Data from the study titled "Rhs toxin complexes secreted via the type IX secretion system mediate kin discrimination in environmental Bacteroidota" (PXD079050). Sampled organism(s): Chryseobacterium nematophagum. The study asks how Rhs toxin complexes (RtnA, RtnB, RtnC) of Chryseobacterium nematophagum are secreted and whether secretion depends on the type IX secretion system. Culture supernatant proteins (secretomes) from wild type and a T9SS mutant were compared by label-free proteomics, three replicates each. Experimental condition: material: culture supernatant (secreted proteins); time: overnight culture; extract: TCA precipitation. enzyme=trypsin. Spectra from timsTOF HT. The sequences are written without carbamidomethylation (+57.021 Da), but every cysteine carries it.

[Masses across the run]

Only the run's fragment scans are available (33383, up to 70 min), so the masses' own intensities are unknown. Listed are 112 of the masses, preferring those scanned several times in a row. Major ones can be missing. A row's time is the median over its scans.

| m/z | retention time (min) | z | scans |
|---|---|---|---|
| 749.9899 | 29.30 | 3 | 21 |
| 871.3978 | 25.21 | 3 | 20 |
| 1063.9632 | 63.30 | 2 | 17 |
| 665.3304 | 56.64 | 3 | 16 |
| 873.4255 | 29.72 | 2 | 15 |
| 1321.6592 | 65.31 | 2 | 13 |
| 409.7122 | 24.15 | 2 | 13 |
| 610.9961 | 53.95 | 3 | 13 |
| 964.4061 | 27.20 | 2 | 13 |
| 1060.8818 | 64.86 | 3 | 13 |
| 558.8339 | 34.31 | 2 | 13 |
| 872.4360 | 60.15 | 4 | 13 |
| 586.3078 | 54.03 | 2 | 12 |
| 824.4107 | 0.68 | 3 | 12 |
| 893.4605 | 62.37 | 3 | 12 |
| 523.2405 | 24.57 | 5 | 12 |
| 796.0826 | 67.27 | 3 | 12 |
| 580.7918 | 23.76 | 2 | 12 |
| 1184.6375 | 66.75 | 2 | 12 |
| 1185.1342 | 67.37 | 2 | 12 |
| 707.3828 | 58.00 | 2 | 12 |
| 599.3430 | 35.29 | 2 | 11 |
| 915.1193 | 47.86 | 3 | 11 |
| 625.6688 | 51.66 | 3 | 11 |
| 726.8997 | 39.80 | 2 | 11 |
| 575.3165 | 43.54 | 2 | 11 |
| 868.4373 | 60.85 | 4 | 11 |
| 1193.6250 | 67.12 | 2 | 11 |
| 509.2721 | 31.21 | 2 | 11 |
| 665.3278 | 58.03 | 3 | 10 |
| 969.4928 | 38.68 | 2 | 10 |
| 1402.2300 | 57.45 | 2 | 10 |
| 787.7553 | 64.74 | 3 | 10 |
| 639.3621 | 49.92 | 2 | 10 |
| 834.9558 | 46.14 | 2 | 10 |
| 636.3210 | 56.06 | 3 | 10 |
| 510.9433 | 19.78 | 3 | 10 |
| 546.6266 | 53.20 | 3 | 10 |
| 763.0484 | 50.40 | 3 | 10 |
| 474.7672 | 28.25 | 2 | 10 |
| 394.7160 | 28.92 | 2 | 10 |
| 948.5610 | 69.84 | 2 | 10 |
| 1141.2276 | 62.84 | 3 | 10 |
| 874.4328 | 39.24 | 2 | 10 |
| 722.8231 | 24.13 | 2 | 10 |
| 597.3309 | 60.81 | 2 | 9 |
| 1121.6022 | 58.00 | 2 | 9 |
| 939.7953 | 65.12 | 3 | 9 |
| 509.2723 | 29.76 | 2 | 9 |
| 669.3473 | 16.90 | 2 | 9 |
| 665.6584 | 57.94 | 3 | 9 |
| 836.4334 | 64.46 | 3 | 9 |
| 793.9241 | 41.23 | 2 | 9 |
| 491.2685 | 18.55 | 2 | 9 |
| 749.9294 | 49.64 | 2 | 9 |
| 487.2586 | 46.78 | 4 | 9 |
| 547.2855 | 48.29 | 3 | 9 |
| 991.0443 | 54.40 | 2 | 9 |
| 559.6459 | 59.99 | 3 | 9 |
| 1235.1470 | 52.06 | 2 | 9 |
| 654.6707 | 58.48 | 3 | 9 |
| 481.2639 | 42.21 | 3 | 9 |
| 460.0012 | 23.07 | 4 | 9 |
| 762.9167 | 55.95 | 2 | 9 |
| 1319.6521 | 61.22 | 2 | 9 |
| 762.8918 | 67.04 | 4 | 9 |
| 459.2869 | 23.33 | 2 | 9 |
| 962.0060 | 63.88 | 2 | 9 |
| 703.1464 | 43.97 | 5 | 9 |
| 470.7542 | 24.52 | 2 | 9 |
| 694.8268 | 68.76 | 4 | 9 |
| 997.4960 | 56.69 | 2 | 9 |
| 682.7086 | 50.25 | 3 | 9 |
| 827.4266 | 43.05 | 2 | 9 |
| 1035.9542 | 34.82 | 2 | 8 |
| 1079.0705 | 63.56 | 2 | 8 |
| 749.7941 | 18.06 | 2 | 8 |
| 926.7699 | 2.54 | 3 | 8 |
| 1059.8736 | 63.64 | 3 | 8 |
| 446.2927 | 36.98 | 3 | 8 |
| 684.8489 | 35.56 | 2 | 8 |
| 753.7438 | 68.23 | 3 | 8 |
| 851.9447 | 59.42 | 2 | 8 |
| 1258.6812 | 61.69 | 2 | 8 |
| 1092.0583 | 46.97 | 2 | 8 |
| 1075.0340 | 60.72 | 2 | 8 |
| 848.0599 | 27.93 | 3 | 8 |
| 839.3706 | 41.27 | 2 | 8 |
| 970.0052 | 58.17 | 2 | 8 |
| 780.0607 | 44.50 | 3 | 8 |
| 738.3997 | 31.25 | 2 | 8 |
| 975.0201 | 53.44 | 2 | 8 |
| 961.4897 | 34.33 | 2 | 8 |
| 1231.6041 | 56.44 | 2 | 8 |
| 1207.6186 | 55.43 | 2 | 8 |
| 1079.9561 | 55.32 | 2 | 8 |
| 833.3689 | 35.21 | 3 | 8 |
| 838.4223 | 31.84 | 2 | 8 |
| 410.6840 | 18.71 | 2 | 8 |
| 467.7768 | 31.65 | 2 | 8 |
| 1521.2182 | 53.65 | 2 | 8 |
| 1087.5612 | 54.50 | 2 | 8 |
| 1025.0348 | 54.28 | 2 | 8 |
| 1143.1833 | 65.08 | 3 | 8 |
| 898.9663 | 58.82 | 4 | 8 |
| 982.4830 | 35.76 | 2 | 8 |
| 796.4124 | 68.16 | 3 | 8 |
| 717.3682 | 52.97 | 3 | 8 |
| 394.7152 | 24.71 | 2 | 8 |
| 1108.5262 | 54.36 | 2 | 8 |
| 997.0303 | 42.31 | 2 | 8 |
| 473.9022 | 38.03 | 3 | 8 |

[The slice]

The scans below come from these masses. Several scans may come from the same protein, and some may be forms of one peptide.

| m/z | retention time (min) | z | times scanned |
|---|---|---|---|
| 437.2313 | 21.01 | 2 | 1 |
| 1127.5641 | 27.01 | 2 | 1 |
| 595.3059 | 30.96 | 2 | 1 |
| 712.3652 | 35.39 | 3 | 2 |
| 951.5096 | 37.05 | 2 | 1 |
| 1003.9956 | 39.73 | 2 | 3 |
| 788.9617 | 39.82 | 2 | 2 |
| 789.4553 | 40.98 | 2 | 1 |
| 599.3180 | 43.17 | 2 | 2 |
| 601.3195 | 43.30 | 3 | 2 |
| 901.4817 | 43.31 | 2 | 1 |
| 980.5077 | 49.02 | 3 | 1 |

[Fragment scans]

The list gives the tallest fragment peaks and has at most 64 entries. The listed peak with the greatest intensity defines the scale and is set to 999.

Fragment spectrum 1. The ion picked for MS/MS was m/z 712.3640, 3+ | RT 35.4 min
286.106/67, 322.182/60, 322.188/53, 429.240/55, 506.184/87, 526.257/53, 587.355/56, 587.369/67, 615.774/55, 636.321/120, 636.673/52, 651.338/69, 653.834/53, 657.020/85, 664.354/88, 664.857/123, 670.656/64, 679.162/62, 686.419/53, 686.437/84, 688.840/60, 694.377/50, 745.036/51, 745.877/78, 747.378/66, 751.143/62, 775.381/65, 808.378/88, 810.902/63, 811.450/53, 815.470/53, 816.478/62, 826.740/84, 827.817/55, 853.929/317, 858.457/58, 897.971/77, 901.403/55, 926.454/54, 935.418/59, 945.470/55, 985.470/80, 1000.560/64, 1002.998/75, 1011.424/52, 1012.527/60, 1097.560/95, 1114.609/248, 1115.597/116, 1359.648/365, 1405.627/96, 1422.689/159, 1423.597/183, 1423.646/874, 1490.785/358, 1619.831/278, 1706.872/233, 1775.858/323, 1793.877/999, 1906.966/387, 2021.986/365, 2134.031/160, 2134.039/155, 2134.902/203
ID: LDISSEYNVNGQEVNIGRK
Assignment confidence: 99%
Could also be: none
Annotation:
| m/z | ion |
|---|---|
| 429.240 | b4 |
| 587.369 | y5 |
| 664.354 | y12²⁺ |
| 664.857 | y12²⁺ 13C |
| 686.437 | y6 |
| 745.877 | y13²⁺ |
| 808.378 | b7 |
| 815.470 | y7 |
| 853.929 | y15²⁺ |
| 945.470 | y17-NH3²⁺ |
| 1000.560 | y9 |
| 1002.998 | y18-NH3²⁺ |
| 1097.560 | y10-NH3 |
| 1114.609 | y10 |
| 1490.785 | y13 |
| 1619.831 | y14 |
| 1706.872 | y15 |
| 1775.858 | b16 |
| 1793.877 | y16 |
| 1906.966 | y17 |
| 2021.986 | y18 |

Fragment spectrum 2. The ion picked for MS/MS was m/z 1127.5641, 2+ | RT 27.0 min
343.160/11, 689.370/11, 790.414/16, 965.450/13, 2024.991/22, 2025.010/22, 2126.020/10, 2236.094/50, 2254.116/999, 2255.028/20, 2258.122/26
ID: IDNYTSSAISGNAGITYHNKK
Assignment confidence: 60%
Could also be: none
Annotation:
| m/z | ion |
|---|---|
| 343.160 | b3 |
| 689.370 | y5 |
| 790.414 | y6 |
| 965.450 | b9 |
| 2254.116 | p |

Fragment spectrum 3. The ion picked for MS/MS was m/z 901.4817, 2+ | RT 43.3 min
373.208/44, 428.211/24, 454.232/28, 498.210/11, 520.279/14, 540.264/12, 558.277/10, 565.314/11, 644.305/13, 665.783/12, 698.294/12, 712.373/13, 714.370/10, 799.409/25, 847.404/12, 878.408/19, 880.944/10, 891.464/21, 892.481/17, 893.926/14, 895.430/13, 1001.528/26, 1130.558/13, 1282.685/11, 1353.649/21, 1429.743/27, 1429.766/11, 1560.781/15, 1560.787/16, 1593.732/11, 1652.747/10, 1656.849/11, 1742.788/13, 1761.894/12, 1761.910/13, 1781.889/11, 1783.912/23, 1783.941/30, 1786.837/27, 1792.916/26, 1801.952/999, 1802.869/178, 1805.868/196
ID: KIADHFSIGAELFPEK
Assignment confidence: 90%
Could also be: none
Annotation:
| m/z | ion |
|---|---|
| 373.208 | y3 |
| 520.279 | y4 |
| 565.314 | b5 |
| 712.373 | b6 |
| 799.409 | b7 |
| 892.481 | p-H2O²⁺ |
| 1282.685 | b12 |
| 1429.743 | b13 |
| 1560.781 | y14 |
| 1656.849 | y15-NH3 |
| 1801.952 | p |

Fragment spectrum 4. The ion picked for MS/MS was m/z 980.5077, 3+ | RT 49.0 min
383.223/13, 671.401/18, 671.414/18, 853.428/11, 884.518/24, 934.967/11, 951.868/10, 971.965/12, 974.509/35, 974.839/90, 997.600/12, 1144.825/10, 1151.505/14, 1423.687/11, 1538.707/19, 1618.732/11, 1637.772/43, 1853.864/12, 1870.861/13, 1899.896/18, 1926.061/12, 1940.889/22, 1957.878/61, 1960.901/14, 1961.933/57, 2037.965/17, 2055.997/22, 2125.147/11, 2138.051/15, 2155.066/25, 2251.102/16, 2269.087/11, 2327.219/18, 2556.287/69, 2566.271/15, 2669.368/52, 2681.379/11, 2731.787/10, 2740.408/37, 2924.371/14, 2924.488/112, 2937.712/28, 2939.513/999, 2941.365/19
ID: QAALGGDAMSIRDHDVSFAIVNPSLLNK
Assignment confidence: 90%
Could also be: none
Annotation:
| m/z | ion |
|---|---|
| 671.414 | y6 |
| 884.518 | y8 |
| 971.965 | b19²⁺ |
| 974.509 | p-H2O³⁺ |
| 974.839 | p-NH3³⁺ |
| 997.600 | y9 |
| 1423.687 | b14 |
| 1538.707 | b15 |
| 1637.772 | b16 |
| 1853.864 | b18-H2O |
| 2037.965 | b20-H2O |
| 2055.997 | b20 |
| 2125.147 | y19 |
| 2138.051 | b21-NH3 |
| 2155.066 | b21 |
| 2251.102 | b22-H2O |
| 2269.087 | b22 |
| 2327.219 | y21 |
| 2556.287 | y24 |
| 2566.271 | b25 |
| 2669.368 | y25 |
| 2740.408 | y26 |
| 2939.513 | p |

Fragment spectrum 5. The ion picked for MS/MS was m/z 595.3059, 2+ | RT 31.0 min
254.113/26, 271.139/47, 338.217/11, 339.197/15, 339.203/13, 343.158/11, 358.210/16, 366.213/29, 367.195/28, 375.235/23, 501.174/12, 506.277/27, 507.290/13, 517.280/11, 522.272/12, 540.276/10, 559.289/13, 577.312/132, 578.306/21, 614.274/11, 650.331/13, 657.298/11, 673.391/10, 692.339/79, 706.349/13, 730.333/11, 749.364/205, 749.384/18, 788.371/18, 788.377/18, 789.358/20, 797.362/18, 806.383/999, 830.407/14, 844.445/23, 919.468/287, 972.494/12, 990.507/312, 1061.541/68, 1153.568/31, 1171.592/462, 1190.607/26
Compared with scan 4, this peptide measures about 1749.90 Da lighter. Moved by the same mass: scan 4's y19 to 375.235 (y3 here), y21 to 577.312 (y5 here), y24 to 806.383 (y8 here), y25 to 919.468 (y9 here), y26 to 990.507 (y10 here).
ID: QAALGGDAMSIR
Assignment confidence: 99%
Could also be: none
Annotation:
| m/z | ion |
|---|---|
| 254.113 | b3-NH3 |
| 271.139 | b3 |
| 358.210 | y3-NH3 |
| 366.213 | b4-H2O |
| 367.195 | b4-NH3 |
| 375.235 | y3 |
| 506.277 | y4 |
| 522.272 | y11-H2O²⁺ |
| 577.312 | y5 |
| 692.339 | y6 |
| 749.364 | y7 |
| 788.371 | y8-H2O |
| 789.358 | y8-NH3 |
| 797.362 | b9-H2O |
| 806.383 | y8 |
| 919.468 | y9 |
| 972.494 | y10-H2O |
| 990.507 | y10 |
| 1061.541 | y11 |

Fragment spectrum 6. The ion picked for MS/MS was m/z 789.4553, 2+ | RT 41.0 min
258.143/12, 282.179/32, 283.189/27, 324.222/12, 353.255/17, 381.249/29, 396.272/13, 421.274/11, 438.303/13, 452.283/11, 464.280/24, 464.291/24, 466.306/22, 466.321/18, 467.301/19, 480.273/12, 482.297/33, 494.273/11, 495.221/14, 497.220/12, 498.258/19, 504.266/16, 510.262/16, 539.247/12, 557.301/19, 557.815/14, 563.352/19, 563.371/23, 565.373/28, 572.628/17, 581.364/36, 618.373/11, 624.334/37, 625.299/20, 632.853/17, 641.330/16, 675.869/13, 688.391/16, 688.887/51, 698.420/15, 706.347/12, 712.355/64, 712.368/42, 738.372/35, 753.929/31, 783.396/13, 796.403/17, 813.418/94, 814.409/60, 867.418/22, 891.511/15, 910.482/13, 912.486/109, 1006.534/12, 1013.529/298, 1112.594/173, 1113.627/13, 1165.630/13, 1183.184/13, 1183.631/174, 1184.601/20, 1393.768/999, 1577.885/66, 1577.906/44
ID: AIPLAVTVTAHDLQ(deam)K
Assignment confidence: 90%
Could also be: none
Annotation:
| m/z | ion |
|---|---|
| 282.179 | b3 |
| 381.249 | internal PLAV |
| 466.306 | b5 |
| 482.297 | internal PLAVT |
| 495.221 | internal HDLQ(deam) |
| 498.258 | y9-H2O²⁺ |
| 504.266 | y4 |
| 565.373 | b6 |
| 581.364 | internal PLAVTV |
| 641.330 | y5 |
| 688.391 | y13-H2O²⁺ |
| 688.887 | y13-NH3²⁺ |
| 712.368 | y6 |
| 753.929 | y14²⁺ |
| 813.418 | y7 |
| 912.486 | y8 |
| 1013.529 | y9 |
| 1112.594 | y10 |
| 1165.630 | y11-H2O |
| 1183.631 | y11 |
| 1393.768 | y13 |
| 1577.885 | p |

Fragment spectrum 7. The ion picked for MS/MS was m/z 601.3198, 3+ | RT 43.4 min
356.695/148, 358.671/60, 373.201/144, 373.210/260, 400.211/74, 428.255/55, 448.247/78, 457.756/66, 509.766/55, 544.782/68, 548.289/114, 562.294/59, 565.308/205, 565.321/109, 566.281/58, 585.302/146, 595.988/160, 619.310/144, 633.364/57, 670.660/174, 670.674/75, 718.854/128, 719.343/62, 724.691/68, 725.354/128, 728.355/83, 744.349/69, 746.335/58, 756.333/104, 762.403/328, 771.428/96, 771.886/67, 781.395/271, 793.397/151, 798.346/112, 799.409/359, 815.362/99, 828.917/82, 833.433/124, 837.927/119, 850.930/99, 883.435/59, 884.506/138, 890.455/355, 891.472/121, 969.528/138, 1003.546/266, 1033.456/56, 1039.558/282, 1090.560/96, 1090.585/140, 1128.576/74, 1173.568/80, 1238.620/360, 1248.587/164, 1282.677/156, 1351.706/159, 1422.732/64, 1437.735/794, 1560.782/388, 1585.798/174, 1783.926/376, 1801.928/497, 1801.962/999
Same neutral mass as scan 3, in a different charge state and at about the same time. Recurring here: scan 3's b5, b7, b12, y3 and y14.
ID: KIADHFSIGAELFPEK
Assignment confidence: 99%
Could also be: none
Annotation:
| m/z | ion |
|---|---|
| 356.695 | b6²⁺ |
| 373.210 | y3 |
| 400.211 | b7²⁺ |
| 428.255 | b4 |
| 548.289 | b5-NH3 |
| 565.308 | b5 |
| 585.302 | b11²⁺ |
| 633.364 | y5 |
| 762.403 | y6 |
| 771.886 | y14-H2O²⁺ |
| 781.395 | b7-H2O |
| 799.409 | b7 |
| 828.917 | y15-NH3²⁺ |
| 833.433 | y7 |
| 890.455 | y8 |
| 969.528 | b9 |
| 1003.546 | y9 |
| 1090.585 | y10 |
| 1282.677 | b12 |
| 1560.782 | y14 |
| 1801.962 | p |

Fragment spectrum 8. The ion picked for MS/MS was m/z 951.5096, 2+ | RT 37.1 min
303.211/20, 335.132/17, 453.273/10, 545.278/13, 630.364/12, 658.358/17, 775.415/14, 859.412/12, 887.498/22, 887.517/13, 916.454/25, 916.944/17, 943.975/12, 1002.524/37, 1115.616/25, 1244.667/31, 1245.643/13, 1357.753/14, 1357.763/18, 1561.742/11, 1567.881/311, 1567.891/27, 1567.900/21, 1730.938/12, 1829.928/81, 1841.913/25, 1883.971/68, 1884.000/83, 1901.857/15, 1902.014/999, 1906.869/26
ID: NGYPIIELDINKNDKR
Assignment confidence: 99%
Could also be: none
Annotation:
| m/z | ion |
|---|---|
| 303.211 | y2 |
| 335.132 | b3 |
| 453.273 | internal PIIE |
| 545.278 | b5 |
| 630.364 | a6 |
| 658.358 | b6 |
| 887.498 | y7 |
| 1002.524 | y8 |
| 1115.616 | y9 |
| 1244.667 | y10 |
| 1357.753 | y11 |
| 1567.881 | y13 |
| 1730.938 | y14 |
| 1902.014 | p |

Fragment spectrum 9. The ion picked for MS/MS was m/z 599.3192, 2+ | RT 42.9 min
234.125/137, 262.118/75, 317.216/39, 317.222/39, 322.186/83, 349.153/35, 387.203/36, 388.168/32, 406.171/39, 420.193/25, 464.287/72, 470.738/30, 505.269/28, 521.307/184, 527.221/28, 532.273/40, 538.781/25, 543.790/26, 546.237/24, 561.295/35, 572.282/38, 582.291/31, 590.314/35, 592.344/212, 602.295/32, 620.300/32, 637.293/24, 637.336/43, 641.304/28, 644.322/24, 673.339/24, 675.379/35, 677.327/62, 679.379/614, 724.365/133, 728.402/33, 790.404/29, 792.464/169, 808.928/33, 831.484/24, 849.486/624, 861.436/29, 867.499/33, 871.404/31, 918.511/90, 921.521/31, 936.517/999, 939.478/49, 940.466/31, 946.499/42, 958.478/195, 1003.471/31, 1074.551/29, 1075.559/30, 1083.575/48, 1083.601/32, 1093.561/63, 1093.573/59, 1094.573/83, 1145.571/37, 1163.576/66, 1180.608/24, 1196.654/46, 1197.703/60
ID: NFSGLSAGFGIK
Assignment confidence: 99%
Could also be: none
Annotation:
| m/z | ion |
|---|---|
| 234.125 | a2 |
| 262.118 | b2 |
| 317.216 | y3 |
| 349.153 | b3 |
| 388.168 | b4-H2O |
| 406.171 | b4 |
| 464.287 | y4 |
| 521.307 | y5 |
| 590.314 | p-H2O²⁺ |
| 592.344 | y6 |
| 677.327 | b7 |
| 679.379 | y7 |
| 792.464 | y8 |
| 831.484 | y9-H2O |
| 849.486 | y9 |
| 918.511 | y10-H2O |
| 936.517 | y10 |
| 1083.575 | y11 |

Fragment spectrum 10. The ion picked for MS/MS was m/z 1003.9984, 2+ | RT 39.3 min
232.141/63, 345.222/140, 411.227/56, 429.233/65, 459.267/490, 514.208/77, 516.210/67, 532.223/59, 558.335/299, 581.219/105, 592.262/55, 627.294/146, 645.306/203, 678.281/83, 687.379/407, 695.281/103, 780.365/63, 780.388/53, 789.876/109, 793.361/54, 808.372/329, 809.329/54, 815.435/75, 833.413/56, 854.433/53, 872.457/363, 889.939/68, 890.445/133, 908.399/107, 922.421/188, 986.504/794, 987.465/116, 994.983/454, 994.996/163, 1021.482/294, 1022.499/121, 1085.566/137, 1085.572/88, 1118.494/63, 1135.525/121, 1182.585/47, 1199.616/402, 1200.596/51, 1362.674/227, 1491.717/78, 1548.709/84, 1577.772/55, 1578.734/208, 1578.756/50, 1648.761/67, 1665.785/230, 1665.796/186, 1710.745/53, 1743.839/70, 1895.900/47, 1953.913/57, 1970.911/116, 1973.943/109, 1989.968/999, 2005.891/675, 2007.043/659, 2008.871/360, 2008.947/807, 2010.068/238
Relative to scan 1, the neutral mass is about 128.09 Da lighter. Shared peaks include that scan's b4 and b7. Shifted by that mass: scan 1's y6 to 558.335 (y5 here), y7 to 687.379 (y6 here), y9 to 872.457 (y8 here), y10 to 986.504 (y9 here), y13 to 1362.674 (y12 here).
ID: LDISSEYNVNGQEVNIGR
Assignment confidence: 99%
Could also be: none
Annotation:
| m/z | ion |
|---|---|
| 232.141 | y2 |
| 345.222 | y3 |
| 411.227 | b4-H2O |
| 429.233 | b4 |
| 459.267 | y4 |
| 558.335 | y5 |
| 627.294 | b6-H2O |
| 645.306 | b6 |
| 687.379 | y6 |
| 789.876 | y14²⁺ |
| 808.372 | b7 |
| 815.435 | y7 |
| 872.457 | y8 |
| 889.939 | y16²⁺ |
| 890.445 | y16²⁺ 13C |
| 922.421 | b8 |
| 986.504 | y9 |
| 994.983 | p-H2O²⁺ |
| 1021.482 | b9 |
| 1085.572 | y10 |
| 1118.494 | b10-NH3 |
| 1135.525 | b10 |
| 1182.585 | y11-NH3 |
| 1199.616 | y11 |
| 1362.674 | y12 |
| 1491.717 | y13 |
| 1548.709 | b14 |
| 1578.756 | y14 |
| 1648.761 | y15-NH3 |
| 1665.785 | y15 |

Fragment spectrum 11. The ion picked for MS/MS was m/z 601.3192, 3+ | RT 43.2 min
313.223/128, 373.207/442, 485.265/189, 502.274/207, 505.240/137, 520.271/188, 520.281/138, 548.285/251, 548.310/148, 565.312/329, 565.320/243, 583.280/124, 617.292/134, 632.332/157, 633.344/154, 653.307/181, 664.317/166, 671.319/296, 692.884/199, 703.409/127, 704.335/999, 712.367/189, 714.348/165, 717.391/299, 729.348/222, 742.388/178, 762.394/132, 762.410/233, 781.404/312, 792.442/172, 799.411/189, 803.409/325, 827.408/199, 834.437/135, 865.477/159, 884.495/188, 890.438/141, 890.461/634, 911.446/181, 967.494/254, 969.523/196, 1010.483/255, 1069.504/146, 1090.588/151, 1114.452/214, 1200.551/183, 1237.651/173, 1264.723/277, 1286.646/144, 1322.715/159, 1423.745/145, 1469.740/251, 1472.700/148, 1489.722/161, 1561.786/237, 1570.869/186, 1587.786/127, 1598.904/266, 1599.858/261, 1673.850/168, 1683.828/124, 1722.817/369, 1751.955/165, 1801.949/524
The same precursor as scan 7 and at about the same time. The peaks in common include scan 7's b5, b7, b9, y3, y6, y8 and y10.
ID: KIADHFSIGAELFPEK
Assignment confidence: 99%
Could also be: none
Annotation:
| m/z | ion |
|---|---|
| 313.223 | b3 |
| 373.207 | y3 |
| 485.265 | b9²⁺ |
| 502.274 | y9²⁺ |
| 520.281 | y4 |
| 548.285 | b5-NH3 |
| 565.312 | b5 |
| 712.367 | b6 |
| 762.410 | y6 |
| 781.404 | b7-H2O |
| 799.411 | b7 |
| 890.461 | y8 |
| 969.523 | b9 |
| 1090.588 | y10 |
| 1237.651 | y11 |
| 1472.700 | y13-NH3 |
| 1489.722 | y13 |
| 1673.850 | y15 |
| 1801.949 | p |

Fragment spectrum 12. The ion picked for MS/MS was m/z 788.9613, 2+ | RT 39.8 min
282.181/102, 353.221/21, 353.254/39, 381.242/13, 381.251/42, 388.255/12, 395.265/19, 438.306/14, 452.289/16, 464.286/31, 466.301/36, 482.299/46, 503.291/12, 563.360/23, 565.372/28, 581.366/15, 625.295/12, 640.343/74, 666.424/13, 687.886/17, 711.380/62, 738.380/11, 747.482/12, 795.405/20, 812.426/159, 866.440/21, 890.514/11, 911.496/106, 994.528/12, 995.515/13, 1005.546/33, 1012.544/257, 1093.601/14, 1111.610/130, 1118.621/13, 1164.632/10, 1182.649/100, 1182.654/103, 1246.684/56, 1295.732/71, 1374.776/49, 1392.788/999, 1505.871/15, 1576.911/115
Against scan 6, this peptide measures about 0.99 Da lighter. Recurring here: scan 6's b3, b5 and b6. Shifted by that mass: that scan's y5 to 640.343, y6 to 711.380, y7 to 812.426, y8 to 911.496, y9 to 1012.544.
ID: AIPLAVTVTAHDLQK
Assignment confidence: 99%
Could also be: none
Annotation:
| m/z | ion |
|---|---|
| 282.181 | b3 |
| 381.251 | internal PLAV |
| 388.255 | y3 |
| 395.265 | b4 |
| 438.306 | a5 |
| 466.301 | b5 |
| 482.299 | internal PLAVT |
| 565.372 | b6 |
| 581.366 | internal PLAVTV |
| 640.343 | y5 |
| 666.424 | b7 |
| 687.886 | y13-H2O²⁺ |
| 711.380 | y6 |
| 747.482 | b8-H2O |
| 795.405 | y7-NH3 |
| 812.426 | y7 |
| 911.496 | y8 |
| 994.528 | y9-H2O |
| 995.515 | y9-NH3 |
| 1012.544 | y9 |
| 1093.601 | y10-H2O |
| 1111.610 | y10 |
| 1164.632 | y11-H2O |
| 1182.649 | y11 |
| 1295.732 | y12 |
| 1374.776 | y13-H2O |
| 1392.788 | y13 |
| 1505.871 | y14 |
| 1576.911 | p |

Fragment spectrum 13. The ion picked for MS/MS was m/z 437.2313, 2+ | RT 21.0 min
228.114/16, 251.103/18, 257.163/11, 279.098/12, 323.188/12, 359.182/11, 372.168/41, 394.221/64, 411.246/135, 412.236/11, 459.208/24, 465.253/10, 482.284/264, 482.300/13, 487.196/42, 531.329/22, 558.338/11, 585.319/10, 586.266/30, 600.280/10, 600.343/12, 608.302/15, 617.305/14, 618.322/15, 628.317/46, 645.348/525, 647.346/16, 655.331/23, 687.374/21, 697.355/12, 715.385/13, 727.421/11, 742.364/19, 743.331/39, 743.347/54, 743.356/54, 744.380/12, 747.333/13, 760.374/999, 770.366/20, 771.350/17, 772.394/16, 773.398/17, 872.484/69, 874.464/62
ID: IDYAHVR
Assignment confidence: 99%
Could also be: none
Annotation:
| m/z | ion |
|---|---|
| 251.103 | internal DY-CO |
| 257.163 | y2-NH3 |
| 279.098 | internal DY |
| 372.168 | internal YAH |
| 394.221 | y3-NH3 |
| 411.246 | y3 |
| 465.253 | y4-NH3 |
| 482.284 | y4 |
| 487.196 | internal DYAH |
| 600.280 | b5 |
| 628.317 | y5-NH3 |
| 645.348 | y5 |
| 742.364 | y6-H2O |
| 743.347 | y6-NH3 |
| 760.374 | y6 |

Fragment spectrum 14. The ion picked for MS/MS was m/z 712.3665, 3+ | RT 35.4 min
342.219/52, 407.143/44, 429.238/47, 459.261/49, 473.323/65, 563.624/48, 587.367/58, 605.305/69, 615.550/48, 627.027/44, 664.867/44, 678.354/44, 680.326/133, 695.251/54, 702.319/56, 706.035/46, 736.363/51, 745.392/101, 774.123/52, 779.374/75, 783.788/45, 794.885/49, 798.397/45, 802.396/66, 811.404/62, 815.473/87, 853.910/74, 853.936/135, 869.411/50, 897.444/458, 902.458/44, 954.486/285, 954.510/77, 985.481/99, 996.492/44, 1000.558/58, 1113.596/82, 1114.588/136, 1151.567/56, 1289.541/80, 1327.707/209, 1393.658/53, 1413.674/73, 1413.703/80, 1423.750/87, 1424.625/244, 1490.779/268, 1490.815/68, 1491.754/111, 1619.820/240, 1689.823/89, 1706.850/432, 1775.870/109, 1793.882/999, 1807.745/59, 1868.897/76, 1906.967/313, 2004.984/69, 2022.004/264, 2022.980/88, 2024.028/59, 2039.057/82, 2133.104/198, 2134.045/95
Same precursor as scan 1 and at about the same time. The peaks in common include that scan's y10, y13, y14, y15, y15²⁺, y16, y17 and y18.
ID: LDISSEYNVNGQEVNIGRK
Assignment confidence: 99%
Could also be: none
Annotation:
| m/z | ion |
|---|---|
| 429.238 | b4 |
| 473.323 | y4 |
| 587.367 | y5 |
| 815.473 | y7 |
| 853.936 | y15²⁺ |
| 897.444 | y16²⁺ |
| 1000.558 | y9 |
| 1114.588 | y10 |
| 1327.707 | y12 |
| 1490.779 | y13 |
| 1619.820 | y14 |
| 1689.823 | y15-NH3 |
| 1706.850 | y15 |
| 1775.870 | b16 |
| 1793.882 | y16 |
| 1906.967 | y17 |
| 2004.984 | y18-NH3 |
| 2022.004 | y18 |

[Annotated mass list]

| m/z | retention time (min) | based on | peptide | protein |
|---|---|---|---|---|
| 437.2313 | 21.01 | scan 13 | IDYAHVR | Penicillin-binding protein (A0A3M7LD58) |
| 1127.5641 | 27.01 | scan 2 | IDNYTSSAISGNAGITYHNKK (uncertain) | Penicillin-binding protein (A0A3M7LD58), if the peptide is right |
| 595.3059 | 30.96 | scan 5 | QAALGGDAMSIR | Penicillin-binding protein (A0A3M7LD58) |
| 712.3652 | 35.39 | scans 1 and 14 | LDISSEYNVNGQEVNIGRK | Penicillin-binding protein (A0A3M7LD58) |
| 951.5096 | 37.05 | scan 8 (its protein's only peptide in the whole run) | NGYPIIELDINKNDKR | Outer membrane translocation and assembly module TamA (A0A3M7L9I4) (rests on one peptide) |
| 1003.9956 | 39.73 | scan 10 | LDISSEYNVNGQEVNIGR | Penicillin-binding protein (A0A3M7LD58) |
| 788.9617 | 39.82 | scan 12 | AIPLAVTVTAHDLQK | Penicillin-binding protein (A0A3M7LD58) |
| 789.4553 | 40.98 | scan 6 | AIPLAVTVTAHDLQ(deam)K | Penicillin-binding protein (A0A3M7LD58) |
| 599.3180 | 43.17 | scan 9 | NFSGLSAGFGIK | Penicillin-binding protein (A0A3M7LD58) |
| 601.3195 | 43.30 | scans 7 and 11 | KIADHFSIGAELFPEK | Penicillin-binding protein (A0A3M7LD58) |
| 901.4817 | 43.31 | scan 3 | KIADHFSIGAELFPEK | Penicillin-binding protein (A0A3M7LD58) |
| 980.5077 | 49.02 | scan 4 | QAALGGDAMSIRDHDVSFAIVNPSLLNK | Penicillin-binding protein (A0A3M7LD58) |

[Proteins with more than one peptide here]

- Scans 1, 3, 4, 5, 6, 7, 9, 10, 11, 12, 13 and 14: 8 peptides of Penicillin-binding protein (D1632_10505, A0A3M7LD58). These scans cover residues 36-63, 214-262, 285-296 and 302-308 of its 330 residues. Scan 2 may belong here too.